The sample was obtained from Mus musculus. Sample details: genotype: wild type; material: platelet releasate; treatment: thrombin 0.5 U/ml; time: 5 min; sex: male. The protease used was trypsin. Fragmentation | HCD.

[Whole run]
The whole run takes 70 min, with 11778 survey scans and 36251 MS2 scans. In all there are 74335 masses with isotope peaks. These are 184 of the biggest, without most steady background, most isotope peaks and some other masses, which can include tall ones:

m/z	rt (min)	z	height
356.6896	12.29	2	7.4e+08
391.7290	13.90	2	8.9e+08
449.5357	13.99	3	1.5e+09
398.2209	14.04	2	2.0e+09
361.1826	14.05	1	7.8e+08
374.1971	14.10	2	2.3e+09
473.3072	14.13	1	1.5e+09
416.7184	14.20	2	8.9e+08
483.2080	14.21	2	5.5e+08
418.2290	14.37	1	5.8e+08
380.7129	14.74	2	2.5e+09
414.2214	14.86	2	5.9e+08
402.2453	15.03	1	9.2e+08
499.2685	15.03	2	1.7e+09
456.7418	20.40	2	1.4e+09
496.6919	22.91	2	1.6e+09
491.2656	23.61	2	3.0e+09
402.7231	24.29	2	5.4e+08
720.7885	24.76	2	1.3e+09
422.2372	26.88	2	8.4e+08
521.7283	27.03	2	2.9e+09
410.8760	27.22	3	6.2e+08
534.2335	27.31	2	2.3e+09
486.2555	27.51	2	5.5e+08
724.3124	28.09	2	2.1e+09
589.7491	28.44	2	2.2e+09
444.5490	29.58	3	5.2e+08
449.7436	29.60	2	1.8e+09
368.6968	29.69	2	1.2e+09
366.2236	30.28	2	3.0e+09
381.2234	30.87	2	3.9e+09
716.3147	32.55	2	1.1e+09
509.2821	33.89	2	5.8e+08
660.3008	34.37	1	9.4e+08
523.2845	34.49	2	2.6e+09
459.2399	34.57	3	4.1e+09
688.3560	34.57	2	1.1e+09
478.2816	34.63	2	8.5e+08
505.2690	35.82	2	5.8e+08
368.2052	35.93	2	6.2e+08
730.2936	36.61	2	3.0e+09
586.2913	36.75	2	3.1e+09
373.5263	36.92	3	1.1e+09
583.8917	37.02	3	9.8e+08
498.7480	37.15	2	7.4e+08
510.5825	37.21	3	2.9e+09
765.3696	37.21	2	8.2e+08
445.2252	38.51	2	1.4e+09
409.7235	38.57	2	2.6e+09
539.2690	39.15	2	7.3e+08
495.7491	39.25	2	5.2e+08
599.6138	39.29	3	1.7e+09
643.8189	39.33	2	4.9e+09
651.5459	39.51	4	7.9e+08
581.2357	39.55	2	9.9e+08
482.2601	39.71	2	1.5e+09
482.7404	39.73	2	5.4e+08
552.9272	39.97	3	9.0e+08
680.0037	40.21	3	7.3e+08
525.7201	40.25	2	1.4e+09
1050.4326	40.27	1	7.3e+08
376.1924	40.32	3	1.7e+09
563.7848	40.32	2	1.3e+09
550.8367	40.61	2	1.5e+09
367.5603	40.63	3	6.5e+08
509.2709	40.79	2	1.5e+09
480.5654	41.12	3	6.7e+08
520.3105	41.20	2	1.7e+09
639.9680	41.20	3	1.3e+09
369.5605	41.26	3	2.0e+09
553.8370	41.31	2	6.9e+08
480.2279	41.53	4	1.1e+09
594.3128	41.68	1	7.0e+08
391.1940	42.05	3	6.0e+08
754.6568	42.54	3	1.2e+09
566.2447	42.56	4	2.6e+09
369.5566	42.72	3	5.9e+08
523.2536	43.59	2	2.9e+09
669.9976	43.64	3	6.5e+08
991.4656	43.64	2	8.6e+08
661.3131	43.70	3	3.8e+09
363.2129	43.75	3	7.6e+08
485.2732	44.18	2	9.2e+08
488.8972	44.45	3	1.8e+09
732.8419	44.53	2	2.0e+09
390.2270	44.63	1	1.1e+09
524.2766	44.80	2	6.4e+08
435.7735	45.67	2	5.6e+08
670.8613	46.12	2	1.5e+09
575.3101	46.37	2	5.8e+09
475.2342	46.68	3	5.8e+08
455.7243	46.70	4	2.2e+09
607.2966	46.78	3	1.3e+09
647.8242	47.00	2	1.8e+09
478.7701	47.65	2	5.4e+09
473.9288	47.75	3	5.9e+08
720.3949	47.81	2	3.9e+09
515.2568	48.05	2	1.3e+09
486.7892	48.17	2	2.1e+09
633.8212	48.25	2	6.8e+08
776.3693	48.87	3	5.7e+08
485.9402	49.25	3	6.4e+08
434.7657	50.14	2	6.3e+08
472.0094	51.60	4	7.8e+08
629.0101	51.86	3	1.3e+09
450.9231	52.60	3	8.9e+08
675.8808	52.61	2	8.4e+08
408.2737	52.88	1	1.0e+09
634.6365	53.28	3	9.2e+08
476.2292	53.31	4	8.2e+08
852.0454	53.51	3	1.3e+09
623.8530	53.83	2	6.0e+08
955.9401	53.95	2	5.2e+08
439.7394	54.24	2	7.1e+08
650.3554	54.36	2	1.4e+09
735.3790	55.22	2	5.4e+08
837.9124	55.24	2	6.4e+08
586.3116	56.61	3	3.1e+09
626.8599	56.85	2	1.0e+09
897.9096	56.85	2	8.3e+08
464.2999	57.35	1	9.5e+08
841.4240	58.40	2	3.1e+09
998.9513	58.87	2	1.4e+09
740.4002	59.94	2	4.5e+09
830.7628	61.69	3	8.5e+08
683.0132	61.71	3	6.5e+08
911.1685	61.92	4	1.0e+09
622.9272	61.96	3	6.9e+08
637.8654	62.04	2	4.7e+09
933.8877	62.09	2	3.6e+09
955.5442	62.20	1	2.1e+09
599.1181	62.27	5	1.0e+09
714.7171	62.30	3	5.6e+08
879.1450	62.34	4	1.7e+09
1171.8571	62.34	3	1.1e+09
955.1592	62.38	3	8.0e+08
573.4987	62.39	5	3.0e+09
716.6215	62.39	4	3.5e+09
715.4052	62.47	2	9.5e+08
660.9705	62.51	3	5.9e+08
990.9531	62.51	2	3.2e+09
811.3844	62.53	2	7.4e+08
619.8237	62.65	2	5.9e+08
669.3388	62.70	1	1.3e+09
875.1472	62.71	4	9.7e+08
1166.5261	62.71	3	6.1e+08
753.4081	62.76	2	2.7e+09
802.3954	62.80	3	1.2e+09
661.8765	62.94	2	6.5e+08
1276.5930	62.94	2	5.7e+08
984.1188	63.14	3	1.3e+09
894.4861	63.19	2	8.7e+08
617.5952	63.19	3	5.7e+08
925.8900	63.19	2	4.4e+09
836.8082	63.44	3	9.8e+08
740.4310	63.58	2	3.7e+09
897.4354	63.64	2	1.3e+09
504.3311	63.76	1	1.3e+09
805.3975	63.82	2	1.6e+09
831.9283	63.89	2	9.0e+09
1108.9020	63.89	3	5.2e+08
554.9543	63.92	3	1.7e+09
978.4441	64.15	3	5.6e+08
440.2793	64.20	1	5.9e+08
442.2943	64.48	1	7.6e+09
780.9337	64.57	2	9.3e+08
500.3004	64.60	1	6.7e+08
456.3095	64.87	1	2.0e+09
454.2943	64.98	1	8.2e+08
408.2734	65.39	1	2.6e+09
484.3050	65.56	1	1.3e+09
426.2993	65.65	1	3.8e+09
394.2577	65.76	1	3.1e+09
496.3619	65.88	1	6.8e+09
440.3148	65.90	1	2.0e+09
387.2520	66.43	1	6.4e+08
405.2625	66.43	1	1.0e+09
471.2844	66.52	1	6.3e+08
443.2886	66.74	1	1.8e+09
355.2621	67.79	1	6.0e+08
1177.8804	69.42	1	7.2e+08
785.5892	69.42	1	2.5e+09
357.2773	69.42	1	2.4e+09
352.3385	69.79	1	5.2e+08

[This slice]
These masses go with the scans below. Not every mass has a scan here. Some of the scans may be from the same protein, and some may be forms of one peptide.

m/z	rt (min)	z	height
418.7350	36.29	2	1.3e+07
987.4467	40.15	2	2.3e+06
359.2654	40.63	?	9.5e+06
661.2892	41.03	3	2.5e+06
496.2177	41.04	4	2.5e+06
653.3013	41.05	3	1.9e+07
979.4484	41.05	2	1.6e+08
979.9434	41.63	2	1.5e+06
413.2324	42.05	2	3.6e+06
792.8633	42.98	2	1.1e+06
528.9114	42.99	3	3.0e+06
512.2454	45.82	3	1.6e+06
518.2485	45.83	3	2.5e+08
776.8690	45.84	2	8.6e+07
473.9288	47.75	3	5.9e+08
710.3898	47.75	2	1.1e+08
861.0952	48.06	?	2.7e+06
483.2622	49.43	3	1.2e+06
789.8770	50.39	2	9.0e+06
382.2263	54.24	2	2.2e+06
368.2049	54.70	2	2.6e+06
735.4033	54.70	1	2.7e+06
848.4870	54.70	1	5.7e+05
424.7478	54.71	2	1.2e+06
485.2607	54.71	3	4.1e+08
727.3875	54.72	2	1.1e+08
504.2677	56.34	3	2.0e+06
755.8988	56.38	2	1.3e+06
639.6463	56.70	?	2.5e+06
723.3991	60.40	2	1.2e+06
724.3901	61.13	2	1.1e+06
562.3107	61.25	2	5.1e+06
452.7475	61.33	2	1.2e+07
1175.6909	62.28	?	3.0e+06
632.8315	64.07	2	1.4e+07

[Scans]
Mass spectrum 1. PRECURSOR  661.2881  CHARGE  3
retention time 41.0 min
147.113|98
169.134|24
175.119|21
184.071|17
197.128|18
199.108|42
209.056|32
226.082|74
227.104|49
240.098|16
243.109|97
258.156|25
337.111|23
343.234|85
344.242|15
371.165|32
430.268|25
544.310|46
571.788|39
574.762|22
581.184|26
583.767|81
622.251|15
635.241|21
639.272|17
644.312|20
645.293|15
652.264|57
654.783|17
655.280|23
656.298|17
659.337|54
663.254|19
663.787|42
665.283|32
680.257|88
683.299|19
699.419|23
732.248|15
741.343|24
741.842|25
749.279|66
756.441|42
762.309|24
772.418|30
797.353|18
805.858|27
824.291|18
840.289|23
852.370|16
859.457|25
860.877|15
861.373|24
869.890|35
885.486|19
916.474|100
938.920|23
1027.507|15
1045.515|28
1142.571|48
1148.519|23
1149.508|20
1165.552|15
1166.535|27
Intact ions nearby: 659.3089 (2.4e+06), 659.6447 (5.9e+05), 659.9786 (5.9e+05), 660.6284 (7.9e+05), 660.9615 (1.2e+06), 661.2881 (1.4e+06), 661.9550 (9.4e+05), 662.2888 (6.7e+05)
Likeliest peptide: NQQEGVC[Carbamidomethyl]PEGSIDNSPVK plus an aluminium ion in place of three protons (+23.958 Da), site not determined
ID confidence: fairly high, 90%
What each peak is: {"y9": 916.47, "y1": 147.11, "b2": 243.11, "b6": 680.26, "y3": 343.23, "b2-NH3": 226.08, "a6": 652.26, "y6": 659.34, "PE internal": 227.10, "y11": 1142.57, "y5": 544.31, "PE-CO internal": 199.11, "y11²⁺": 571.79, "b3": 371.17, "y7": 772.42, "y10": 1045.52, "b5": 581.18, "y8": 859.46, "y4": 430.27, "y16-H2O²⁺": 861.37, "PV-CO internal": 169.13, "prec-H2O³⁺": 655.28, "b7": 840.29, "PV internal": 197.13, "y15-H2O²⁺": 797.35, "y10-H2O": 1027.51}

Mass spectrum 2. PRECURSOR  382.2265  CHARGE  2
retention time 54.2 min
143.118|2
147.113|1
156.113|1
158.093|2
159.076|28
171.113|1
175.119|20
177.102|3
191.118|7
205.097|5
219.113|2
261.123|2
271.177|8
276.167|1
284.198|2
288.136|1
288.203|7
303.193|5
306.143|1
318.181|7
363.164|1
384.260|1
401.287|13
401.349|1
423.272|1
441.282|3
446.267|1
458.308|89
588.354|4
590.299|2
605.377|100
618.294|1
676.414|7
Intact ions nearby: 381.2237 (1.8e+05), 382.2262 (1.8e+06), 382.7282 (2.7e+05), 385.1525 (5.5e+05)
Likeliest peptide: SAFGLLR
ID confidence: high, 99%
What each peak is: {"y5": 605.38, "y4": 458.31, "b2": 159.08, "y1": 175.12, "y3": 401.29, "y2-NH3": 271.18, "y6": 676.41, "AF-CO internal": 191.12, "FGL internal": 318.18, "y2": 288.20, "FG internal": 205.10, "y5²⁺": 303.19, "y5-NH3": 588.35, "FG-CO internal": 177.10, "y4-NH3": 441.28, "y1-NH3": 158.09, "AF internal": 219.11, "GL-CO internal": 143.12, "GLL internal": 284.20, "GL internal": 171.11, "b3": 306.14, "y3-NH3": 384.26, "b3-H2O": 288.14, "b4": 363.16}

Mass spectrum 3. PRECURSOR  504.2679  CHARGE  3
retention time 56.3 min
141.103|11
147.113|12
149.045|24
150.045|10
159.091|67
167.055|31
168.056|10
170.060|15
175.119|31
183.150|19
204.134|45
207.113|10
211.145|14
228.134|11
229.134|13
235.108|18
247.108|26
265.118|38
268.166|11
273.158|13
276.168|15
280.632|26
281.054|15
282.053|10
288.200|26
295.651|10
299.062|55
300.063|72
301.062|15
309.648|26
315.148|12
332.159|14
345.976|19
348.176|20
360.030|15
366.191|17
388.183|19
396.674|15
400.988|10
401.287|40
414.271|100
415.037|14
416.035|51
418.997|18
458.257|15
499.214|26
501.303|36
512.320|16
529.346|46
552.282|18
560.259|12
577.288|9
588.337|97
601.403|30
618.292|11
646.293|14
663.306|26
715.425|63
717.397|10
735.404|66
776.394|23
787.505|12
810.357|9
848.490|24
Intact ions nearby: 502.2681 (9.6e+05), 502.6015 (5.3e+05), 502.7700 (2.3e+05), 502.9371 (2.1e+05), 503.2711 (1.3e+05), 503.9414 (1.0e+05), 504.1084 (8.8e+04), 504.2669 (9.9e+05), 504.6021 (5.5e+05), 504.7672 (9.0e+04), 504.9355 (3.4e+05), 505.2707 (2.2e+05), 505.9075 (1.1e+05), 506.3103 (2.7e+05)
Likeliest peptide: SK[Carbamidomethyl]DFQLFSSPLGK
ID confidence: low, 50%
Runners-up: [Carbamidomethyl]-SKDFQLFSSPLGK, very low, 20%; other, very low, 30%
The peaks do not settle the modification site.
What each peak is for the leading candidate: {"y4": 414.27, "y6": 588.34, "y7": 735.40, "y2": 204.13, "y5": 501.30, "b5": 663.31, "y8": 848.49, "b6": 776.39, "b3": 388.18, "b5²⁺": 332.16, "b2": 273.16, "y1": 147.11, "PLG internal": 268.17, "y7-H2O": 717.40}

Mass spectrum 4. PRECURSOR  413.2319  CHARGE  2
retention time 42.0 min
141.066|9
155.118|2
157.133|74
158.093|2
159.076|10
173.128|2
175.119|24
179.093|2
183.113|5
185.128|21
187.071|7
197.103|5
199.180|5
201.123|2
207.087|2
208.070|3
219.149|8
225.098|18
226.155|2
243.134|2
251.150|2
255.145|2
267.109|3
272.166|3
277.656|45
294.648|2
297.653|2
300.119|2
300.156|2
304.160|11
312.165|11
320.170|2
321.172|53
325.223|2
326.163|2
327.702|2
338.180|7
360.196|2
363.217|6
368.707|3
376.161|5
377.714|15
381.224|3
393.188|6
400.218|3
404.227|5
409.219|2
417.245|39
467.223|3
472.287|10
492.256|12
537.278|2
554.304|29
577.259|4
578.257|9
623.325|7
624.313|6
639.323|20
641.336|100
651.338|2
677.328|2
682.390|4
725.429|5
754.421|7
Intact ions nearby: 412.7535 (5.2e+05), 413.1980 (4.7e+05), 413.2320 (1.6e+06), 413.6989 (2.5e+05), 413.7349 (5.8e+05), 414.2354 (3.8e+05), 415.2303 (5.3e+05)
Likeliest peptide: ALSHLER
ID confidence: high, 99%
What each peak is: {"y5": 641.34, "a2": 157.13, "y5²⁺": 321.17, "y4²⁺": 277.66, "y3": 417.25, "y4": 554.30, "y1": 175.12, "b2": 185.13, "SH internal": 225.10, "y6²⁺": 377.71, "y2": 304.16, "y5-H2O²⁺": 312.17, "LSH internal": 338.18, "y6": 754.42, "y5-H2O": 623.33, "y5-NH3": 624.31, "SH-CO internal": 197.10, "prec-H2O²⁺": 404.23, "LS-H2O internal": 183.11, "SHLE internal": 467.22, "y6-H2O²⁺": 368.71, "y3-NH3": 400.22, "a4": 381.22, "LSH-H2O internal": 320.17, "HL internal": 251.15, "LS-CO internal": 173.13, "y1-NH3": 158.09, "SH-H2O internal": 207.09, "LS internal": 201.12, "b4": 409.22, "LE internal": 243.13, "y4-NH3": 537.28}

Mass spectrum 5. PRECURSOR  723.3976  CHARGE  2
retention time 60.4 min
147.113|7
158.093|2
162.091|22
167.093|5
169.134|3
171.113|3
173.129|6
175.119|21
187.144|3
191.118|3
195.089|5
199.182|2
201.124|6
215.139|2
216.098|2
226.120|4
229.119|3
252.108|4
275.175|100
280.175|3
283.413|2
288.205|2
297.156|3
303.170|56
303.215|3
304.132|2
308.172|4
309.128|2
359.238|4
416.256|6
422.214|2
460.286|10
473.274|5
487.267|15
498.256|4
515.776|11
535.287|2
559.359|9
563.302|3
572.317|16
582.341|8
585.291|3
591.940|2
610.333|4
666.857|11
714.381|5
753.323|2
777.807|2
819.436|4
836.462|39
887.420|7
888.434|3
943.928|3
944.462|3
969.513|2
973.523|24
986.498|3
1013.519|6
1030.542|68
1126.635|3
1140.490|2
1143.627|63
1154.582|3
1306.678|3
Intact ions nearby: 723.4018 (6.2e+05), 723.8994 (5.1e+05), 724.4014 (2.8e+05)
Likeliest peptide: [Delta:H(2)C(2)]-LYLGHNYVTAIR
ID confidence: low, 60%
Runners-up: other, low, 40%
What each peak is: {"a2": 275.18, "y9": 1030.54, "y10": 1143.63, "b2": 303.17, "y7": 836.46, "y8": 973.52, "y1": 175.12, "y10²⁺": 572.32, "y8²⁺": 487.27, "y9²⁺": 515.78, "y4": 460.29, "y5": 559.36, "a5": 582.34, "b3": 416.26, "y9-NH3": 1013.52, "VT internal": 201.12, "VT-CO internal": 173.13, "GH internal": 195.09, "b4": 473.27, "GH-CO internal": 167.09, "prec-H2O²⁺": 714.38, "b5": 610.33, "y3": 359.24, "y7-NH3": 819.44, "HN internal": 252.11, "LGH internal": 308.17, "b8": 986.50, "LG internal": 171.11, "y10-H2O²⁺": 563.30, "y11": 1306.68, "GHN internal": 309.13, "y2": 288.21, "LGHN internal": 422.21, "y1-NH3": 158.09, "b9-H2O²⁺": 535.29}

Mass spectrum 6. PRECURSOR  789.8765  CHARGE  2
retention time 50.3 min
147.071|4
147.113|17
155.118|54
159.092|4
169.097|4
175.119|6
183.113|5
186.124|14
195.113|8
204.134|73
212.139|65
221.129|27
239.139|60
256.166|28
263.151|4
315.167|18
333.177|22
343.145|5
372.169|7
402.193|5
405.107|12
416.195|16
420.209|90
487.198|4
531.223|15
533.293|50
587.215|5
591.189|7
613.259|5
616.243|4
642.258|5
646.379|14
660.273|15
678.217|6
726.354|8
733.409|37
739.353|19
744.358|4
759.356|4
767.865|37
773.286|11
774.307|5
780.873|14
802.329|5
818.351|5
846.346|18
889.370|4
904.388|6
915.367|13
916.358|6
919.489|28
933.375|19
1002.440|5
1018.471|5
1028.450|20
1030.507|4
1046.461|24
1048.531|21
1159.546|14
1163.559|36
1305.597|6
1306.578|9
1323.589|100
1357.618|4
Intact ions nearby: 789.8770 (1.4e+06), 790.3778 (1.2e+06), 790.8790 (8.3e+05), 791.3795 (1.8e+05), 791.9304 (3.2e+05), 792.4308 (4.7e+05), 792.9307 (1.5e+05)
Likeliest peptide: [Delta:H(2)C(2)]-TKC[Carbamidomethyl]DEWSIISEGK
ID confidence: medium, 75%
Runners-up: other, very low, 25%
What each peak is: {"y11": 1323.59, "y4": 420.21, "y2": 204.13, "b2-NH3": 239.14, "y5": 533.29, "y7": 733.41, "y10": 1163.56, "y8": 919.49, "b2": 256.17, "b8": 1046.46, "y3": 333.18, "y9": 1048.53, "b8-H2O": 1028.45, "b7": 933.38, "b6": 846.35, "y3-H2O": 315.17, "y1": 147.11, "b3": 416.20, "b4": 531.22, "y6": 646.38, "b9": 1159.55, "prec-H2O²⁺": 780.87, "y2-H2O": 186.12, "b7-H2O": 915.37, "C[Carbamidomethyl]DE internal": 405.11, "C[Carbamidomethyl]DEW internal": 591.19, "b7-NH3": 916.36, "a6": 818.35, "a8": 1018.47, "b5-H2O": 642.26, "b11-H2O": 1357.62, "imm. W": 159.09}

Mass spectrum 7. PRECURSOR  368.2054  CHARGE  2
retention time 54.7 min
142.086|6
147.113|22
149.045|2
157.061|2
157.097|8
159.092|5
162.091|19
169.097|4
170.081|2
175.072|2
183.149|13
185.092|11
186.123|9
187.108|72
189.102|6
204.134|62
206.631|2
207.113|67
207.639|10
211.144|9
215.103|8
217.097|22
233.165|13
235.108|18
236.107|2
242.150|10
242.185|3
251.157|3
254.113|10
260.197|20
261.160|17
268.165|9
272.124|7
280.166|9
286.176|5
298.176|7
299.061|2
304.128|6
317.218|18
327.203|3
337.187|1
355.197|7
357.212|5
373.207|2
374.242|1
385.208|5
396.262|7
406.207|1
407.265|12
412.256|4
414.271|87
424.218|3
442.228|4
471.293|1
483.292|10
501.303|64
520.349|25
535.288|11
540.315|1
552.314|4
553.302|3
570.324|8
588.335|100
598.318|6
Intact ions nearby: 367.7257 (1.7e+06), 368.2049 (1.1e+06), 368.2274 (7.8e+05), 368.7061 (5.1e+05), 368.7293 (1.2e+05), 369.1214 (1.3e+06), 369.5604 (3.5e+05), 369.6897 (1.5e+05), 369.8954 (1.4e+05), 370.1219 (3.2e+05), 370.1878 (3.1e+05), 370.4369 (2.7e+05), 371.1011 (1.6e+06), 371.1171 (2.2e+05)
Likeliest peptide: FSSPLGK
ID confidence: high, 99%
What each peak is: {"y6": 588.34, "y4": 414.27, "y2-NH3": 187.11, "a2": 207.11, "y5": 501.30, "y2": 204.13, "y1": 147.11, "b2-H2O": 217.10, "b2": 235.11, "y3": 317.22, "PL-CO internal": 183.15, "SP internal": 185.09, "y5-H2O": 483.29, "y4²⁺": 207.64, "y5-H2O²⁺": 242.15, "SSP-H2O internal": 254.11, "y2-H2O": 186.12, "PL internal": 211.14, "SPL-H2O internal": 280.17, "PLG internal": 268.17, "SP-CO internal": 157.10, "y6-H2O": 570.32, "y4-H2O": 396.26, "SPLG internal": 355.20, "SSP internal": 272.12, "SPL internal": 298.18, "b3-H2O": 304.13, "SSPL internal": 385.21, "y5²⁺": 251.16, "SS-H2O internal": 157.06, "SS internal": 175.07}

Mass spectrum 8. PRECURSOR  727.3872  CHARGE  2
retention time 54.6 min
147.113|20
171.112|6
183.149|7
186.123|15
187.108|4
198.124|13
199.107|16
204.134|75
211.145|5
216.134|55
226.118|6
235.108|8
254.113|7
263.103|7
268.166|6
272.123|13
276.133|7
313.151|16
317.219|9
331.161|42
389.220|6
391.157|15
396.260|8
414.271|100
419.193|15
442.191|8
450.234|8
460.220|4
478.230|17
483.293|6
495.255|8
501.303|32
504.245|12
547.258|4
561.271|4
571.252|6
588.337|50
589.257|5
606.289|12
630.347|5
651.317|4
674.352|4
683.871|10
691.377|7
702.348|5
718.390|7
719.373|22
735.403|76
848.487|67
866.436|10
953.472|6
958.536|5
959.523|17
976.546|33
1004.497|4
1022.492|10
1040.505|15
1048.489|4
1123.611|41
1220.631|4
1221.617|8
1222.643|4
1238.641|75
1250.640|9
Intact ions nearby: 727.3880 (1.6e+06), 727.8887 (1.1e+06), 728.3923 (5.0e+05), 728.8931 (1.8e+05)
Against scan 7, this peptide measures about 718.36 Da heavier. The two peak together, so the shorter may have broken off the longer in the ion source. Recurring here: that scan's y1, y2, y3, y4, y5 and y6. Moved by the same mass: scan 7's b2 to 953.47 (b8 here).
Likeliest peptide: SKDFQLFSSPLGK
ID confidence: high, 99%
What each peak is: {"y4": 414.27, "y7": 735.40, "y2": 204.13, "y11": 1238.64, "y8": 848.49, "b2": 216.13, "y6": 588.34, "b3": 331.16, "y10": 1123.61, "y9": 976.55, "y5": 501.30, "b6": 719.37, "y1": 147.11, "y9-NH3": 959.52, "b4": 478.23, "b2-NH3": 199.11, "b3-H2O": 313.15, "b9": 1040.51, "FSSP internal": 419.19, "y2-H2O": 186.12, "SSP internal": 272.12, "b2-H2O": 198.12, "DFQL internal": 504.25, "b5": 606.29, "b7": 866.44, "b9-H2O": 1022.49, "y12²⁺": 683.87, "y3": 317.22, "b11": 1250.64, "a4": 450.23, "FS internal": 235.11, "y4-H2O": 396.26, "y11-NH3": 1221.62, "DF internal": 263.10, "PL-CO internal": 183.15, "a6": 691.38, "FQ internal": 276.13, "SSP-H2O internal": 254.11, "PLG internal": 268.17, "b8": 953.47, "LG internal": 171.11, "FQL internal": 389.22, "y5-H2O": 483.29, "b6-NH3": 702.35, "y9-H2O": 958.54, "b5-NH3": 589.26, "PL internal": 211.15, "a11": 1222.64, "y11-H2O": 1220.63, "y2-NH3": 187.11, "b4-H2O": 460.22}

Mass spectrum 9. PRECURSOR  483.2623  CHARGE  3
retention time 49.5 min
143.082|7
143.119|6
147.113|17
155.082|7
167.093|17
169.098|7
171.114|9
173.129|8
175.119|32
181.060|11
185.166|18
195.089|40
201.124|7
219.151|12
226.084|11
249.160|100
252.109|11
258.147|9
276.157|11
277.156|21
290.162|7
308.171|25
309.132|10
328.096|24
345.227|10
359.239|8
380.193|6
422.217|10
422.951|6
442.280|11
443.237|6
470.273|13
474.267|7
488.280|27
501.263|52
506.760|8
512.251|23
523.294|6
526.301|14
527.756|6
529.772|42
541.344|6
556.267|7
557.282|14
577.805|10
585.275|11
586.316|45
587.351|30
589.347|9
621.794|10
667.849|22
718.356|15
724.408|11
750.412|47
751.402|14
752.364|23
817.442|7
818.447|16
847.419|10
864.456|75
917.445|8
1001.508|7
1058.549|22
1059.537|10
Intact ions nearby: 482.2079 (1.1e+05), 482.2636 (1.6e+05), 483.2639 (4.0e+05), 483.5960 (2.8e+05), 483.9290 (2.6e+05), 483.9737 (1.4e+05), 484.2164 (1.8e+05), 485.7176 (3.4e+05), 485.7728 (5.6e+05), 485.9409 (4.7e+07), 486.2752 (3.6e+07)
Likeliest peptide: LYLGHNYVT[Formyl]AIR
ID confidence: fairly high, 90%
What each peak is: {"a2": 249.16, "y7": 864.46, "y8²⁺": 501.26, "y6": 750.41, "y10²⁺": 586.32, "y9²⁺": 529.77, "GH internal": 195.09, "y1": 175.12, "y5": 587.35, "y4": 488.28, "LGH internal": 308.17, "y9": 1058.55, "y11²⁺": 667.85, "b2": 277.16, "GH-CO internal": 167.09, "y4-H2O": 470.27, "HN internal": 252.11, "y7-NH3": 847.42, "y10-NH3²⁺": 577.81, "b7-H2O²⁺": 422.22, "GHN internal": 309.13, "LG internal": 171.11, "y3": 359.24, "y8": 1001.51, "LG-CO internal": 143.12}

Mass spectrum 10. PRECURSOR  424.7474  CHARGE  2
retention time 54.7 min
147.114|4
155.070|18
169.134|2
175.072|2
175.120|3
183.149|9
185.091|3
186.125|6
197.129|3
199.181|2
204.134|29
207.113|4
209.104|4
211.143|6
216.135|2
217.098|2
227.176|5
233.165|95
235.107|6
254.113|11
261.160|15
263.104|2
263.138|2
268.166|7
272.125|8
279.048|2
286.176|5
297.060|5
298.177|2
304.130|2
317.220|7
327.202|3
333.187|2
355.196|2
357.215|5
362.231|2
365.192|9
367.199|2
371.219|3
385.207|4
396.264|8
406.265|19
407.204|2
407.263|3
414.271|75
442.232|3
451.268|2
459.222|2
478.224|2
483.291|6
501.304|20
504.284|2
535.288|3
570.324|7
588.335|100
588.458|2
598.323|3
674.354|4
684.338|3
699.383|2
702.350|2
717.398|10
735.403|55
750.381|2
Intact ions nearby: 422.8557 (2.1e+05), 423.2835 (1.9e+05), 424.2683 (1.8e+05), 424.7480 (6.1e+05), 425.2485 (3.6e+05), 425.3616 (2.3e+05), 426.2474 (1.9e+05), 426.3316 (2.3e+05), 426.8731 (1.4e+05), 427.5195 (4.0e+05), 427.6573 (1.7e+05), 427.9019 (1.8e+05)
Compared with scan 7, the neutral mass is about 113.08 Da heavier. The two peak together, so the shorter may have broken off the longer in the ion source. The peaks in common include scan 7's y1, y2, y3, y4, y5 and y6.
Likeliest peptide: LFSSPLGK
ID confidence: high, 99%
What each peak is: {"y6": 588.34, "a2": 233.17, "y4": 414.27, "y7": 735.40, "y2": 204.13, "y5": 501.30, "b2": 261.16, "SSP-H2O internal": 254.11, "y7-H2O": 717.40, "PL-CO internal": 183.15, "SSP internal": 272.13, "PLG internal": 268.17, "y6-H2O": 570.32, "y3": 317.22, "PL internal": 211.14, "FS internal": 235.11, "y5-H2O": 483.29, "y2-H2O": 186.13, "SSPL internal": 385.21, "y1": 147.11, "FS-CO internal": 207.11, "SP internal": 185.09, "SPL internal": 298.18, "SPLG internal": 355.20, "SS internal": 175.07, "FS-H2O internal": 217.10}

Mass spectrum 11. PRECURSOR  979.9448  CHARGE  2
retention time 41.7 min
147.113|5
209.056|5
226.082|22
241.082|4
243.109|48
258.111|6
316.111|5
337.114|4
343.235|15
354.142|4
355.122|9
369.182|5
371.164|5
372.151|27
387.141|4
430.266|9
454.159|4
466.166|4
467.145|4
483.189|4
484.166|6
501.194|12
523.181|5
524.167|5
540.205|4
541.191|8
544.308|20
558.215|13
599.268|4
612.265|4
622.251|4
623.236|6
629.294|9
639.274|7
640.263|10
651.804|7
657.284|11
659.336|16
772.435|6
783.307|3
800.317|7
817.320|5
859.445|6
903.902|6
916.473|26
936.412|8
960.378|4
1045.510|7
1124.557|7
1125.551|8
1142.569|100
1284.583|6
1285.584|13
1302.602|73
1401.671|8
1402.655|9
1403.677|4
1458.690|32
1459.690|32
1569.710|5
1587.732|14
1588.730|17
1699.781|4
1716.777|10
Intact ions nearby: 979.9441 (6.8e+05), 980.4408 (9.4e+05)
Compared with scan 1, this peptide measures about 22.97 Da lighter. Shared peaks include that scan's y3, y4, y5, y6, y8, y9, y10 and y11. Moved by the same mass: scan 1's b5 to 558.22, b6 to 657.28, b7 to 817.32.
Likeliest peptide: NQQ[Deamidated]EGVC[Carbamidomethyl]PEGSIDNSPVK
ID confidence: high, 99%
What each peak is: {"y11": 1142.57, "y12": 1302.60, "b2": 243.11, "y14 isotope": 1459.69, "y14": 1458.69, "b3": 372.15, "y9": 916.47, "b2-NH3": 226.08, "y5": 544.31, "y15 isotope": 1588.73, "y6": 659.34, "y3": 343.24, "y15": 1587.73, "y12-NH3": 1285.58, "b5": 558.22, "b4": 501.19, "b6": 657.28, "b6-NH3": 640.26, "y16": 1716.78, "b3-NH3": 355.12, "y4": 430.27, "y13": 1401.67, "b5-NH3": 541.19, "y11-NH3": 1125.55, "y12²⁺": 651.80, "b6-H2O": 639.27, "y11-H2O": 1124.56, "y10": 1045.51, "y8": 859.45, "QQ[Deamidated] internal": 258.11, "b4-NH3": 484.17, "y12-H2O": 1284.58, "y1": 147.11, "b7": 817.32, "y15-H2O": 1569.71, "b3-H2O": 354.14, "PEGSID internal": 599.27, "b5-H2O": 540.21, "b4-H2O": 483.19}

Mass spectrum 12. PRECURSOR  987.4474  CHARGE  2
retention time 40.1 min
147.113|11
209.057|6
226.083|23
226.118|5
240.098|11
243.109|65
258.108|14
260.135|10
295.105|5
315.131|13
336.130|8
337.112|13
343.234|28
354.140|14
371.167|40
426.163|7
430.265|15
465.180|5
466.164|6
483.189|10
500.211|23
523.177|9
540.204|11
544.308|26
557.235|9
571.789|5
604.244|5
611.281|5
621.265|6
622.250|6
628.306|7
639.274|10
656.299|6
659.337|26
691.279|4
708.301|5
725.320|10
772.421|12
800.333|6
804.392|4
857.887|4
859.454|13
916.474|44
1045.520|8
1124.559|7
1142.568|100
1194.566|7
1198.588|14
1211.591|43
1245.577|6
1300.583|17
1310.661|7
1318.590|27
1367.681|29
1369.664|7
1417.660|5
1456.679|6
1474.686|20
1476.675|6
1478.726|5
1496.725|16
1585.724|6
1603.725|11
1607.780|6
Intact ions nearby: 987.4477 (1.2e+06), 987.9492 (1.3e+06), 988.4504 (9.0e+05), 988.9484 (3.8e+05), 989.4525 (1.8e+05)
Against scan 1, the neutral mass is about 7.96 Da lighter. Recurring here: that scan's y3, y4, y5, y6, y7, y8, y9 and y10.
Likeliest peptide: NQQEGVC[Carbamidomethyl]P[Oxidation]EGSIDNSPVK
ID confidence: medium, 75%
Runners-up: other, very low, 25%
What each peak is: {"b2": 243.11, "y9": 916.47, "b3": 371.17, "y3": 343.23, "y12": 1318.59, "y5": 544.31, "y6": 659.34, "b4": 500.21, "b2-NH3": 226.08, "y14": 1474.69, "y12-H2O": 1300.58, "y4": 430.27, "b3-NH3": 354.14, "QE internal": 258.11, "QEG internal": 315.13, "y8": 859.45, "y7": 772.42, "y15": 1603.73, "b5-NH3": 540.20, "y1": 147.11, "QE-H2O internal": 240.10, "b6-NH3": 639.27, "b4-NH3": 483.19, "b5": 557.24, "y10": 1045.52, "a6": 628.31, "b6": 656.30, "y15-H2O": 1585.72, "y14-H2O": 1456.68, "y13": 1417.66, "y16-NH3²⁺": 857.89}

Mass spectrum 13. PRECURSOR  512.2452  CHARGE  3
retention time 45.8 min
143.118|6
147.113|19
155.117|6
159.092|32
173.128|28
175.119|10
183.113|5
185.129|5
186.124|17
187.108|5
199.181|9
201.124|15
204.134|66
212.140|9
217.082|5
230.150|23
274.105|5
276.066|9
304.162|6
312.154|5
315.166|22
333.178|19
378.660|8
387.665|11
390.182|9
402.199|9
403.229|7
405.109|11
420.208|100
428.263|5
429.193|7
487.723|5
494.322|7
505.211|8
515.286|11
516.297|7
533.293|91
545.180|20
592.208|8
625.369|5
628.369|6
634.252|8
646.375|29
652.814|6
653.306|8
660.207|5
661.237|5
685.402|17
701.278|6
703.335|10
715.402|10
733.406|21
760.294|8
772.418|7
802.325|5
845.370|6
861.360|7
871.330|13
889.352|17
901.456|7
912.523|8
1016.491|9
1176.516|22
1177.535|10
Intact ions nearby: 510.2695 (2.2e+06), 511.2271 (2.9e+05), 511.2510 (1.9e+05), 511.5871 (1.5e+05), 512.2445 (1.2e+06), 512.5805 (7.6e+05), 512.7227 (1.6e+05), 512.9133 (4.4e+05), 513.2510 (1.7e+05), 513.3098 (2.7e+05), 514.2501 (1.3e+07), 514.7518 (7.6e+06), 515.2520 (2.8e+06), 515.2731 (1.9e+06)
Likeliest peptide: TKC[Carbamidomethyl]DE[Dehydrated]WSIISEGK
ID confidence: low, 45%
Runners-up: TKC[Carbamidomethyl]DEWS[Dehydrated]IISEGK, very low, 20%; TKC[Carbamidomethyl]D[Dehydrated]EWSIISEGK, very low, 10%; other, very low, 25%
The peaks do not settle the modification site.
What each peak is for the leading candidate: {"y4": 420.21, "y5": 533.29, "y2": 204.13, "imm. W": 159.09, "y6": 646.38, "SI-CO internal": 173.13, "b2": 230.15, "y3-H2O": 315.17, "y7": 733.41, "y1": 147.11, "y3": 333.18, "y2-H2O": 186.12, "b7": 889.35, "SI internal": 201.12, "b7-H2O": 871.33, "y5-H2O": 515.29, "y7-H2O": 715.40, "b2-H2O": 212.14, "y4-H2O": 402.20, "b3": 390.18, "C[Carbamidomethyl]D internal": 276.07, "b4": 505.21, "a7": 861.36, "y6-H2O": 628.37, "SEG internal": 274.11, "SI-H2O internal": 183.11, "SE internal": 217.08, "y2-NH3": 187.11, "b6": 802.33}

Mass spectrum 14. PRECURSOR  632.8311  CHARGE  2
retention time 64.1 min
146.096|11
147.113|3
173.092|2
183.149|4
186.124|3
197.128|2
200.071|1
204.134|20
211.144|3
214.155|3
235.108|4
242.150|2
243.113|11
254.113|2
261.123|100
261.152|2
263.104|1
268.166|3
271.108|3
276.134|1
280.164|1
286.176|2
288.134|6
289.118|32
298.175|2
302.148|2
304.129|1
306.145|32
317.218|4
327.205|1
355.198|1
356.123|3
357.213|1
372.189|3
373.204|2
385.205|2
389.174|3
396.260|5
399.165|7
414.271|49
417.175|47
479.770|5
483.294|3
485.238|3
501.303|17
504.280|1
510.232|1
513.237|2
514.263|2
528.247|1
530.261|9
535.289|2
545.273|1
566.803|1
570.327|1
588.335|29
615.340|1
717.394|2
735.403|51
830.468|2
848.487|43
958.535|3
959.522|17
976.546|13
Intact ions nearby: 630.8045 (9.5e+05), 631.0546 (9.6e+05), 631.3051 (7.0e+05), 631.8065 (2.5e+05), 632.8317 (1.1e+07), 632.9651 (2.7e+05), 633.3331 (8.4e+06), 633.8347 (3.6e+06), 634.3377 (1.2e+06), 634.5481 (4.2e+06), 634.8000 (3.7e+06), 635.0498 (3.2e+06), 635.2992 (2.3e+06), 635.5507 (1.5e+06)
Against scan 8, this peptide measures about 189.11 Da lighter. Shared peaks include that scan's y2, y3, y4, y5, y6, y7, y8 and y9. Shifted by that mass: scan 8's b4 to 289.12 (b2 here), b5 to 417.18 (b3 here), b6 to 530.26 (b4 here).
Likeliest peptide: [Delta:H(2)C(2)]-DFQLFSSPLGK
ID confidence: medium, 80%
Runners-up: other, very low, 20%
What each peak is: {"a2": 261.12, "y7": 735.40, "y4": 414.27, "b3": 417.18, "y8": 848.49, "b2": 289.12, "y6": 588.34, "y2": 204.13, "y9-NH3": 959.52, "y5": 501.30, "y9": 976.55, "b4": 530.26, "b3-H2O": 399.17, "y9-H2O²⁺": 479.77, "y4-H2O": 396.26, "FS internal": 235.11, "PL-CO internal": 183.15, "y3": 317.22, "b2-H2O": 271.11, "y9-H2O": 958.54, "y5-H2O": 483.29, "y1": 147.11, "PL internal": 211.14, "y2-H2O": 186.12, "PLG internal": 268.17, "y5-H2O²⁺": 242.15, "y7-H2O": 717.39, "SPL internal": 298.18, "b4-NH3": 513.24, "SSPL internal": 385.21, "SPLG internal": 355.20, "FQ internal": 276.13, "y6-H2O": 570.33, "SPL-H2O internal": 280.16}

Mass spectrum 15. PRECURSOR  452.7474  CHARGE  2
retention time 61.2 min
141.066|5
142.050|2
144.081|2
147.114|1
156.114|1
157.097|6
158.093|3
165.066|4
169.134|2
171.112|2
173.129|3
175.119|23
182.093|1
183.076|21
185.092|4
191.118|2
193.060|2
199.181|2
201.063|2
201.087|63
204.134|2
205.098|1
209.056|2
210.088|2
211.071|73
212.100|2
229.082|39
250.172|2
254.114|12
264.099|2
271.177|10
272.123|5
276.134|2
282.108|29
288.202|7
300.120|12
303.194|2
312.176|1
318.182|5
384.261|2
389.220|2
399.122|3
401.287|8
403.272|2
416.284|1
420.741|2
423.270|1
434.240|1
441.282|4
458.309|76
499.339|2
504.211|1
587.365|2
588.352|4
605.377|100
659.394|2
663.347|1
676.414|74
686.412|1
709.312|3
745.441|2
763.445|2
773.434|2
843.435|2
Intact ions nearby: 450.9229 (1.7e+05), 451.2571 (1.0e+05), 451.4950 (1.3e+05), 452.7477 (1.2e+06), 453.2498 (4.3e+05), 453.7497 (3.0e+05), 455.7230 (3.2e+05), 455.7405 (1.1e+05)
Relative to scan 2, the neutral mass is about 141.04 Da heavier. Recurring here: that scan's y1, y2, y3, y4, y5, y5²⁺ and y6. Moved by the same mass: scan 2's b2 to 300.12 (b3 here), b4 to 504.21 (b5 here).
Likeliest peptide: [Delta:H(2)C(2)]-DSAFGLLR
ID confidence: fairly high, 90%
What each peak is: {"y5": 605.38, "y4": 458.31, "y6": 676.41, "b2-H2O": 211.07, "a2": 201.09, "b2": 229.08, "b3-H2O": 282.11, "y1": 175.12, "b3": 300.12, "y2-NH3": 271.18, "y3": 401.29, "y2": 288.20, "FGL internal": 318.18, "a3": 272.12, "y4-NH3": 441.28, "y5-NH3": 588.35, "y1-NH3": 158.09, "AFG internal": 276.13, "b1": 142.05, "y3-NH3": 384.26, "AFGL internal": 389.22, "y6-NH3": 659.39, "y7-H2O": 745.44, "GL internal": 171.11, "y7": 763.45, "y5²⁺": 303.19, "FG internal": 205.10, "b5": 504.21}

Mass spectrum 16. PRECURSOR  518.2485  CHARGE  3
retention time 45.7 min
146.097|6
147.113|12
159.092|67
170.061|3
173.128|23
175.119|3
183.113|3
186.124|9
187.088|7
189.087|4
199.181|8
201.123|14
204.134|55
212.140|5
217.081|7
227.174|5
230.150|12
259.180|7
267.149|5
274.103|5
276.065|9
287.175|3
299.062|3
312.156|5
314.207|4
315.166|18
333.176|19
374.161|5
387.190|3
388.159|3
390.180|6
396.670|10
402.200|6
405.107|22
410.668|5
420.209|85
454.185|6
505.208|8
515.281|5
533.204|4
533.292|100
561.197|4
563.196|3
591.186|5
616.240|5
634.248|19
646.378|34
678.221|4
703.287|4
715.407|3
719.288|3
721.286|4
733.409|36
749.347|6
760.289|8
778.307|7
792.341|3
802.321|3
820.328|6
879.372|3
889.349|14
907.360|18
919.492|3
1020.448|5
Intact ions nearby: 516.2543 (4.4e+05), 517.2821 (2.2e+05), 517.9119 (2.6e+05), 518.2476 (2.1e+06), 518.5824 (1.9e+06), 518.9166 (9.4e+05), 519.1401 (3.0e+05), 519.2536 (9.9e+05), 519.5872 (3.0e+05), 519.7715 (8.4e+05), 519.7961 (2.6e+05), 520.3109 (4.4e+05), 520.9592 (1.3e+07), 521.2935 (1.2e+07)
Likeliest peptide: TKC[Carbamidomethyl]DEWSIISEGK
ID confidence: high, 99%
What each peak is: {"y5": 533.29, "y4": 420.21, "imm. W": 159.09, "y2": 204.13, "y7": 733.41, "y6": 646.38, "SI-CO internal": 173.13, "C[Carbamidomethyl]DE internal": 405.11, "b5": 634.25, "y3": 333.18, "b7": 907.36, "y3-H2O": 315.17, "b7-H2O": 889.35, "SI internal": 201.12, "b2": 230.15, "y1": 147.11, "C[Carbamidomethyl]D internal": 276.07, "y2-H2O": 186.12, "b4": 505.21, "II-CO internal": 199.18, "SE internal": 217.08, "y4-H2O": 402.20, "b7²⁺": 454.19, "b6": 820.33, "b3": 390.18, "y5²⁺": 267.15, "SEG internal": 274.10, "C[Carbamidomethyl]DEW internal": 591.19, "b5-H2O": 616.24, "b8": 1020.45, "y5-H2O": 515.28, "II internal": 227.17, "b2-H2O": 212.14, "b6²⁺": 410.67, "SE-CO internal": 189.09, "KC[Carbamidomethyl]DE internal": 533.20, "SII internal": 314.21, "b6-H2O": 802.32, "ISEG internal": 387.19, "SI-H2O internal": 183.11, "y8": 919.49, "a7": 879.37}

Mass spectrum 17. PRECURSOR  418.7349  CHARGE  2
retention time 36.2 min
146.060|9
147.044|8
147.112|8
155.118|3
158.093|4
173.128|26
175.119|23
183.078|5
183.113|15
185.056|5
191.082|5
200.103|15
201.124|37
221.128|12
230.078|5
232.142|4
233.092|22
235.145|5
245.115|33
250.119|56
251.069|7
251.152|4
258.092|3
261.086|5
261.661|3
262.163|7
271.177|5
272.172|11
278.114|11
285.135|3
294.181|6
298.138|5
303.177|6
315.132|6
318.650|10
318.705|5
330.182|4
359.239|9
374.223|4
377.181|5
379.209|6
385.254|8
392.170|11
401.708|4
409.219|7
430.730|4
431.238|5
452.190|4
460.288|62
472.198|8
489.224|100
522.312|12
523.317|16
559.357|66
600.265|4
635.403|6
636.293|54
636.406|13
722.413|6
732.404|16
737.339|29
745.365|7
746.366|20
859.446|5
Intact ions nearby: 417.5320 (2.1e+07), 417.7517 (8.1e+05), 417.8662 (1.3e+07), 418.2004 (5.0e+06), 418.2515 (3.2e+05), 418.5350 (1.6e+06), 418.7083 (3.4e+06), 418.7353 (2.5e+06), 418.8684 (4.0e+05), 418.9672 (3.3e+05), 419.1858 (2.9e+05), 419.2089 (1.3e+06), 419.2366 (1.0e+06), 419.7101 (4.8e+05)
Likeliest peptide: NYVTAIR
ID confidence: high, 98%
What each peak is: {"y5": 559.36, "y4": 460.29, "a2": 250.12, "y1": 175.12, "b2": 278.11, "y3": 359.24, "y6": 722.41, "b3": 377.18, "b2-NH3": 261.09, "y2-NH3": 271.18, "y1-NH3": 158.09}

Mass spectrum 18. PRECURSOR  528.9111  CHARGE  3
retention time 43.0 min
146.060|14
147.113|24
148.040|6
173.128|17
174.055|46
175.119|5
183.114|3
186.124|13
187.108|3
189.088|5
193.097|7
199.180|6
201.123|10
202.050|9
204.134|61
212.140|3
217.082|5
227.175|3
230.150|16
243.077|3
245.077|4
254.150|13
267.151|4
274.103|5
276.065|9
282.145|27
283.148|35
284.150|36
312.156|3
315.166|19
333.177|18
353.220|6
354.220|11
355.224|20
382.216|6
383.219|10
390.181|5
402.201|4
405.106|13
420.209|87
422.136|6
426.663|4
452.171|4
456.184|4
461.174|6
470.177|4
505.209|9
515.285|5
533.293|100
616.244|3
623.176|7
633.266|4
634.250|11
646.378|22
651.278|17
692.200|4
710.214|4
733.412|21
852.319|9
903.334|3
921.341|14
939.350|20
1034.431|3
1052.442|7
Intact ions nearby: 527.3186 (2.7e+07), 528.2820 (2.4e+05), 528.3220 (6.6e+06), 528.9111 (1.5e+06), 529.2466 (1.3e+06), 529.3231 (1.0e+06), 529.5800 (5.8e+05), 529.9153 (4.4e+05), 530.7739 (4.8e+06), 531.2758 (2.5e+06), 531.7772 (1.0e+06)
Relative to scan 16, the neutral mass is about 31.99 Da heavier. The peaks in common include scan 16's y1, y2, y3, y4, y5, y5²⁺, y6 and y7. Moved by the same mass, divided by the ion's charge: that scan's b6 to 852.32, b6²⁺ to 426.66, b7 to 939.35, b7²⁺ to 470.18, b8 to 1052.44.
Likeliest peptide: TKC[Carbamidomethyl]DEW[Dioxidation]SIISEGK
ID confidence: fairly high, 90%
What each peak is: {"y5": 533.29, "y4": 420.21, "y2": 204.13, "y1": 147.11, "y6": 646.38, "y7": 733.41, "b7": 939.35, "y3-H2O": 315.17, "y3": 333.18, "SI-CO internal": 173.13, "b2": 230.15, "b7-H2O": 921.34, "C[Carbamidomethyl]DE internal": 405.11, "y2-H2O": 186.12, "b5": 634.25, "SI internal": 201.12, "b6": 852.32, "C[Carbamidomethyl]D internal": 276.07, "b4": 505.21, "C[Carbamidomethyl]DEW[Dioxidation] internal": 623.18, "b8": 1052.44, "II-CO internal": 199.18, "b7-H2O²⁺": 461.17, "SE internal": 217.08, "y5-H2O": 515.29, "b3": 390.18, "SEG internal": 274.10, "SE-CO internal": 189.09, "b7²⁺": 470.18, "y4-H2O": 402.20, "y5²⁺": 267.15, "b6²⁺": 426.66, "DE internal": 245.08, "b8-H2O": 1034.43, "II internal": 227.18, "b5-H2O": 616.24, "SI-H2O internal": 183.11, "b2-H2O": 212.14, "y2-NH3": 187.11}

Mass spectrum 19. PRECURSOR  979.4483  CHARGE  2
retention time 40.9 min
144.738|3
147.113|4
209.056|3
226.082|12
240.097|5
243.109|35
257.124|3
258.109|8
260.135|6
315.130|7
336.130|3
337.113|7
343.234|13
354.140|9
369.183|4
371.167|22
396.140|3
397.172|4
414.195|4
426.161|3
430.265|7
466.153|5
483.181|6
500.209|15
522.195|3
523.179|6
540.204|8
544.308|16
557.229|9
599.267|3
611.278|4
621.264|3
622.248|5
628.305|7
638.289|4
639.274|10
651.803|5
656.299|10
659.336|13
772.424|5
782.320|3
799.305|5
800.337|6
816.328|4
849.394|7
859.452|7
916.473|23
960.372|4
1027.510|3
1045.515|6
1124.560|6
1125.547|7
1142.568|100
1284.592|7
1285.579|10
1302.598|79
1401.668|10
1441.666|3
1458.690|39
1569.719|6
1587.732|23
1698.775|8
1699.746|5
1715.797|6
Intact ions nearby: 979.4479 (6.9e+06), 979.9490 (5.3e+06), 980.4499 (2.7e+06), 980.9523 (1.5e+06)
Relative to scan 11, the neutral mass is about 0.99 Da lighter. Recurring here: that scan's y9, y10, y11, y12, y12²⁺, y13, y14 and y15. Moved by the same mass: that scan's b3 to 371.17, b4 to 500.21, b5 to 557.23, b6 to 656.30, b7 to 816.33.
Likeliest peptide: NQQEGVC[Carbamidomethyl]PEGSIDNSPVK
ID confidence: high, 99%
What each peak is: {"y11": 1142.57, "y12": 1302.60, "y14": 1458.69, "b2": 243.11, "y9": 916.47, "y15": 1587.73, "b3": 371.17, "y5": 544.31, "b4": 500.21, "y6": 659.34, "y3": 343.23, "b2-NH3": 226.08, "y12-NH3": 1285.58, "b6": 656.30, "y13": 1401.67, "b6-NH3": 639.27, "b3-NH3": 354.14, "b5": 557.23, "y16-NH3": 1698.78, "b5-NH3": 540.20, "QE internal": 258.11, "y4": 430.27, "y16-H2O²⁺": 849.39, "a6": 628.31, "y8": 859.45, "y12-H2O": 1284.59, "y11-NH3": 1125.55, "QEG internal": 315.13, "y10": 1045.52, "y15-H2O": 1569.72, "y11-H2O": 1124.56, "y16": 1715.80, "b4-NH3": 483.18, "y7": 772.42, "b7-NH3": 799.31, "y12²⁺": 651.80, "QE-H2O internal": 240.10, "QEGV internal": 414.20, "y1": 147.11, "b6-H2O": 638.29, "b7": 816.33, "y10-H2O": 1027.51, "QQ internal": 257.12, "y14-NH3": 1441.67, "PEGSID internal": 599.27}

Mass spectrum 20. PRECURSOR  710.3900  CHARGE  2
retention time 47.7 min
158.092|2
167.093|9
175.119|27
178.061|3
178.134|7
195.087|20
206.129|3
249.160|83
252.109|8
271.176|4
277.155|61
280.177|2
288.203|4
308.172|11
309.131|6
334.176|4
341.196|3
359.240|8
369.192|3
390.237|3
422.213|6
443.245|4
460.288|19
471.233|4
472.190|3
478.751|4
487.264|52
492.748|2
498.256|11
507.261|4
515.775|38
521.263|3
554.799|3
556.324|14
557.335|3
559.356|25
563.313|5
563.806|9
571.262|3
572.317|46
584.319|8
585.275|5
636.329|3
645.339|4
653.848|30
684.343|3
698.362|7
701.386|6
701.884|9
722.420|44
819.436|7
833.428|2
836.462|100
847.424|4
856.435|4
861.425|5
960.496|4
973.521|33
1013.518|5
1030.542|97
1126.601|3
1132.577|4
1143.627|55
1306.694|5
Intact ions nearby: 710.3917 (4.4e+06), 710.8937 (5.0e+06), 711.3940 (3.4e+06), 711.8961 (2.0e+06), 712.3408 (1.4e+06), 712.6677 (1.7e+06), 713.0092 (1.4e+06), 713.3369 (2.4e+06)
Compared with scan 9, the neutral mass is about 28.00 Da lighter. The peaks in common include that scan's b2, y1 and y3. Moved by the same mass: that scan's y4 to 460.29, y5 to 559.36, y6 to 722.42, y7 to 836.46, y8 to 973.52.
Likeliest peptide: LYLGHNYVTAIR
ID confidence: high, 99%
What each peak is: {"y7": 836.46, "y9": 1030.54, "a2": 249.16, "b2": 277.16, "y10": 1143.63, "y8²⁺": 487.26, "y10²⁺": 572.32, "y6": 722.42, "y9²⁺": 515.78, "y8": 973.52, "y11²⁺": 653.85, "y1": 175.12, "y5": 559.36, "GH internal": 195.09, "y4": 460.29, "a5": 556.32, "LGH internal": 308.17, "prec-NH3²⁺": 701.88, "GH-CO internal": 167.09, "y10-NH3²⁺": 563.81, "b5": 584.32, "HN internal": 252.11, "y3": 359.24, "y7-NH3": 819.44, "b6": 698.36, "GHN internal": 309.13, "prec-H2O²⁺": 701.39, "b7-H2O²⁺": 422.21, "b7": 861.43, "y9-NH3": 1013.52, "y10-H2O²⁺": 563.31, "y11": 1306.69, "y8-NH3²⁺": 478.75, "y11-NH3²⁺": 645.34, "y9-NH3²⁺": 507.26, "y2-NH3": 271.18, "y2": 288.20, "YLGH internal": 471.23, "b8": 960.50, "YLG internal": 334.18, "b10": 1132.58, "GHNY internal": 472.19, "y10-NH3": 1126.60, "b3": 390.24, "a7": 833.43, "y1-NH3": 158.09}

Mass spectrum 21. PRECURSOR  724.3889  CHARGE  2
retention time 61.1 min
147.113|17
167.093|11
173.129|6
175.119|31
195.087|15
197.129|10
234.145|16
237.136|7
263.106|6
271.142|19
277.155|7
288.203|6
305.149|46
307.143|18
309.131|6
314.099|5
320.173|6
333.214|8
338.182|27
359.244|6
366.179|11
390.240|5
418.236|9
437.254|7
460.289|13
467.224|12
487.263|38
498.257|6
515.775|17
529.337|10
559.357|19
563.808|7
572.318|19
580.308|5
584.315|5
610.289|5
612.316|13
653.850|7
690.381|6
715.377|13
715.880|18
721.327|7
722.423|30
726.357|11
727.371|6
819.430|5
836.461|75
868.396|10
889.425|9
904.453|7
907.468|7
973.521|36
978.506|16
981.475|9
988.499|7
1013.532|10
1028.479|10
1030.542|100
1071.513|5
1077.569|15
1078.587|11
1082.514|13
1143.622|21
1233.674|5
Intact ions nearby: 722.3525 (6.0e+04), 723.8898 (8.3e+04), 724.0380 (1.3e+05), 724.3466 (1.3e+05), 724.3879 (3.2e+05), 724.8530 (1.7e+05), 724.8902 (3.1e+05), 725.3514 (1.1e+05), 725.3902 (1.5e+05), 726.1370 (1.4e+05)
Against scan 20, this peptide measures about 28.00 Da heavier. The peaks in common include scan 20's y7, y8, y8²⁺, y9, y9²⁺, y10, y10²⁺ and y11²⁺. Moved by the same mass: scan 20's b2 to 305.15, b3 to 418.24, b5 to 612.32, b6 to 726.36, b7 to 889.43.
Likeliest peptide: [Formyl]-LYLGHNYVTAIR
ID confidence: fairly high, 90%
What each peak is: {"y9": 1030.54, "y7": 836.46, "b2": 305.15, "y8²⁺": 487.26, "y8": 973.52, "y1": 175.12, "y6": 722.42, "y10": 1143.62, "y5": 559.36, "y10²⁺": 572.32, "prec-NH3²⁺": 715.88, "y9²⁺": 515.78, "GH internal": 195.09, "y4": 460.29, "b5": 612.32, "prec-H2O²⁺": 715.38, "b6": 726.36, "GH-CO internal": 167.09, "b3": 418.24, "b7": 889.43, "a2": 277.16, "b8": 988.50, "y10-NH3²⁺": 563.81, "y11²⁺": 653.85, "y2": 288.20, "GHN internal": 309.13, "y3": 359.24, "b9-H2O": 1071.51, "y7-NH3": 819.43, "a3": 390.24}

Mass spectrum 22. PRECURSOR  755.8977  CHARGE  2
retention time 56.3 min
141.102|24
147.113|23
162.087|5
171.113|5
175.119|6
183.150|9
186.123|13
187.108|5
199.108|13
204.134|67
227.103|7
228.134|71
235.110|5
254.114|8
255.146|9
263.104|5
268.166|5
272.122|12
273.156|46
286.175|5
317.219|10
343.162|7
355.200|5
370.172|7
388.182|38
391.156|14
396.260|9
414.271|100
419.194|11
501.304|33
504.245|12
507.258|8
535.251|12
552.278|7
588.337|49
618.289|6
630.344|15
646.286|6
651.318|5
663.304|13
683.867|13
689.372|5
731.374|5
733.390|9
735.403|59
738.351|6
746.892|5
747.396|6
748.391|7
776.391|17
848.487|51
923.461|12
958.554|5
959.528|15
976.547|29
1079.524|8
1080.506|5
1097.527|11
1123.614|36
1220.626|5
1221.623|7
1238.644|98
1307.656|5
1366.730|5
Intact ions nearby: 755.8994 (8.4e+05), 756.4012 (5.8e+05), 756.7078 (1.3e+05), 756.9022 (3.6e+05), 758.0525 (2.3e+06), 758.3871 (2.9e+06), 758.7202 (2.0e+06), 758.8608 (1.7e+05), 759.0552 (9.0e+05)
Relative to scan 8, the neutral mass is about 57.02 Da heavier. Shared peaks include that scan's y5, y6, y7, y8, y9, y10, y11 and y12²⁺. Moved by the same mass: scan 8's b2 to 273.16, b3 to 388.18, b4 to 535.25, b5 to 663.30, b6 to 776.39.
Likeliest peptide: [Carbamidomethyl]-SKDFQLFSSPLGK
ID confidence: fairly high, 85%
Runners-up: other, very low, 15%
What each peak is: {"y4": 414.27, "y11": 1238.64, "y2": 204.13, "y7": 735.40, "y8": 848.49, "y6": 588.34, "b2": 273.16, "b3": 388.18, "y10": 1123.61, "y5": 501.30, "y9": 976.55, "y1": 147.11, "b6": 776.39, "y9-NH3": 959.53, "y2-H2O": 186.12, "y12²⁺": 683.87, "b5": 663.30, "SSP internal": 272.12, "DFQL internal": 504.25, "b7": 923.46, "b4": 535.25, "b9": 1097.53, "FSSP internal": 419.19, "y3": 317.22, "b2-H2O": 255.15, "y4-H2O": 396.26, "SSP-H2O internal": 254.11, "a4": 507.26, "b9-H2O": 1079.52, "y11-NH3": 1221.62, "b3-H2O": 370.17, "prec-H2O²⁺ isotope": 747.40, "b5-NH3": 646.29, "FS internal": 235.11, "b11": 1307.66, "y11-H2O": 1220.63, "PLG internal": 268.17, "y2-NH3": 187.11, "DF internal": 263.10, "y12": 1366.73, "SPLG internal": 355.20, "prec-H2O²⁺": 746.89, "b9-NH3": 1080.51, "LG internal": 171.11}

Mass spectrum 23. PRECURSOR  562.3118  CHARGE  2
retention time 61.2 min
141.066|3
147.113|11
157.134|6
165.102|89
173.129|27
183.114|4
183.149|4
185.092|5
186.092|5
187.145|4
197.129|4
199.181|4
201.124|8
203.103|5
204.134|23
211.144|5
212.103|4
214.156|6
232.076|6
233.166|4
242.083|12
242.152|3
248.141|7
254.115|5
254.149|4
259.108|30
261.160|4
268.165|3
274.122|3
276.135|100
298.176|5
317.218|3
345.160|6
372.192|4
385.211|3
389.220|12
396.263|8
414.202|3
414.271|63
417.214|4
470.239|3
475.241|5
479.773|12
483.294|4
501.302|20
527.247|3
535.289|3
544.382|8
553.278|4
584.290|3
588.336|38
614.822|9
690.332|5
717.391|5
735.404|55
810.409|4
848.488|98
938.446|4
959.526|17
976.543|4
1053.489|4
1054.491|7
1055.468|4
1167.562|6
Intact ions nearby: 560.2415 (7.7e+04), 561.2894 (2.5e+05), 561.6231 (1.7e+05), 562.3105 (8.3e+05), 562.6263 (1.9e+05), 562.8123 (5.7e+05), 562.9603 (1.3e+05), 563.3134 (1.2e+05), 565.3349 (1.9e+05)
Against scan 10, this peptide measures about 275.13 Da heavier. Shared peaks include that scan's y1, y2, y3, y4, y5, y6 and y7.
Likeliest peptide: FQLFSSPLGK
ID confidence: high, 99%
What each peak is: {"b2": 276.14, "y8": 848.49, "y4": 414.27, "y7": 735.40, "y6": 588.34, "b2-NH3": 259.11, "y2": 204.13, "y5": 501.30, "y9-NH3": 959.53, "b3": 389.22, "y9-H2O²⁺": 479.77, "y1": 147.11, "y4-H2O": 396.26, "a2": 248.14, "PL internal": 211.14, "SP internal": 185.09, "SPL internal": 298.18, "y7-H2O": 717.39, "b3-NH3": 372.19, "PL-CO internal": 183.15, "LF-CO internal": 233.17, "LF internal": 261.16, "y5-H2O": 483.29, "y9": 976.54, "PLG internal": 268.17, "y3": 317.22, "y5-H2O²⁺": 242.15, "SSPL internal": 385.21}

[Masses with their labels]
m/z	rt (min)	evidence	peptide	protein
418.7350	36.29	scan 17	NYVTAIR	Tf
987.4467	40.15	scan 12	NQQEGVC[Carbamidomethyl]P[Oxidation]EGSIDNSPVK (uncertain)	Tf, if the peptide is right
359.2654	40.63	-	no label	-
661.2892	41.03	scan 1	NQQEGVC[Carbamidomethyl]PEGSIDNSPVK with an aluminium ion in place of three protons (+23.958 Da); the site is not settled	Tf
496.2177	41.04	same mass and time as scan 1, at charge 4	NQQEGVC[Carbamidomethyl]PEGSIDNSPVK and an aluminium ion in place of three protons (+23.958 Da), position not fixed by the fragments	Tf
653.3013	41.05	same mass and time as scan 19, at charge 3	NQQEGVC[Carbamidomethyl]PEGSIDNSPVK	Tf
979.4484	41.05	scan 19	NQQEGVC[Carbamidomethyl]PEGSIDNSPVK	Tf
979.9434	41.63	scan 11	NQQ[Deamidated]EGVC[Carbamidomethyl]PEGSIDNSPVK	Tf
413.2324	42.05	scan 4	ALSHLER	Tf
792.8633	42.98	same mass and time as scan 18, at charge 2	TKC[Carbamidomethyl]DEW[Dioxidation]SIISEGK	Tf
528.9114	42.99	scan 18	TKC[Carbamidomethyl]DEW[Dioxidation]SIISEGK	Tf
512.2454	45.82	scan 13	TKC[Carbamidomethyl]DE[Dehydrated]WSIISEGK (only a guess)	Tf, if the peptide is right
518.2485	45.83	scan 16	TKC[Carbamidomethyl]DEWSIISEGK	Tf
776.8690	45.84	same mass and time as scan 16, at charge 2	TKC[Carbamidomethyl]DEWSIISEGK	Tf
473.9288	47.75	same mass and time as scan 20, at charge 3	LYLGHNYVTAIR	Tf
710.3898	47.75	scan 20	LYLGHNYVTAIR	Tf
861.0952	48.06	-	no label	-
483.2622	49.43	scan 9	LYLGHNYVT[Formyl]AIR	Tf
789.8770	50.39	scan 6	[Delta:H(2)C(2)]-TKC[Carbamidomethyl]DEWSIISEGK (uncertain)	Tf, if the peptide is right
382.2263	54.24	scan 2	SAFGLLR	Tf
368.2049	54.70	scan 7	FSSPLGK	Tf
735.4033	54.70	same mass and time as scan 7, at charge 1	FSSPLGK	Tf
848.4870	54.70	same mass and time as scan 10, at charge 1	LFSSPLGK	Tf
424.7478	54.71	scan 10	LFSSPLGK	Tf
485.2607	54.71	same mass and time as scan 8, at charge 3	SKDFQLFSSPLGK	Tf
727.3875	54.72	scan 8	SKDFQLFSSPLGK	Tf
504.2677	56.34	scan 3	SK[Carbamidomethyl]DFQLFSSPLGK (uncertain)	Tf, if the peptide is right
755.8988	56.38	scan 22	[Carbamidomethyl]-SKDFQLFSSPLGK	Tf
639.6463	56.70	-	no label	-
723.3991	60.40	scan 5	[Delta:H(2)C(2)]-LYLGHNYVTAIR (uncertain)	Tf, if the peptide is right
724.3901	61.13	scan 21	[Formyl]-LYLGHNYVTAIR	Tf
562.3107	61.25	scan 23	FQLFSSPLGK	Tf
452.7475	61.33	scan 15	[Delta:H(2)C(2)]-DSAFGLLR	Tf
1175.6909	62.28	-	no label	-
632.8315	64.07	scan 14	[Delta:H(2)C(2)]-DFQLFSSPLGK (uncertain)	Tf, if the peptide is right

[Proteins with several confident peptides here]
- Scans 1, 2, 4, 7, 8, 9, 10, 11, 15, 16, 17, 18, 19, 20, 21, 22 and 23: 11 peptides of Serotransferrin (Tf, Q921I1). These scans cover residues 298-310, 316-323, 332-361 and 364-383 of its 697 residues. Scans 3, 5, 6, 12, 13 and 14 may belong here too.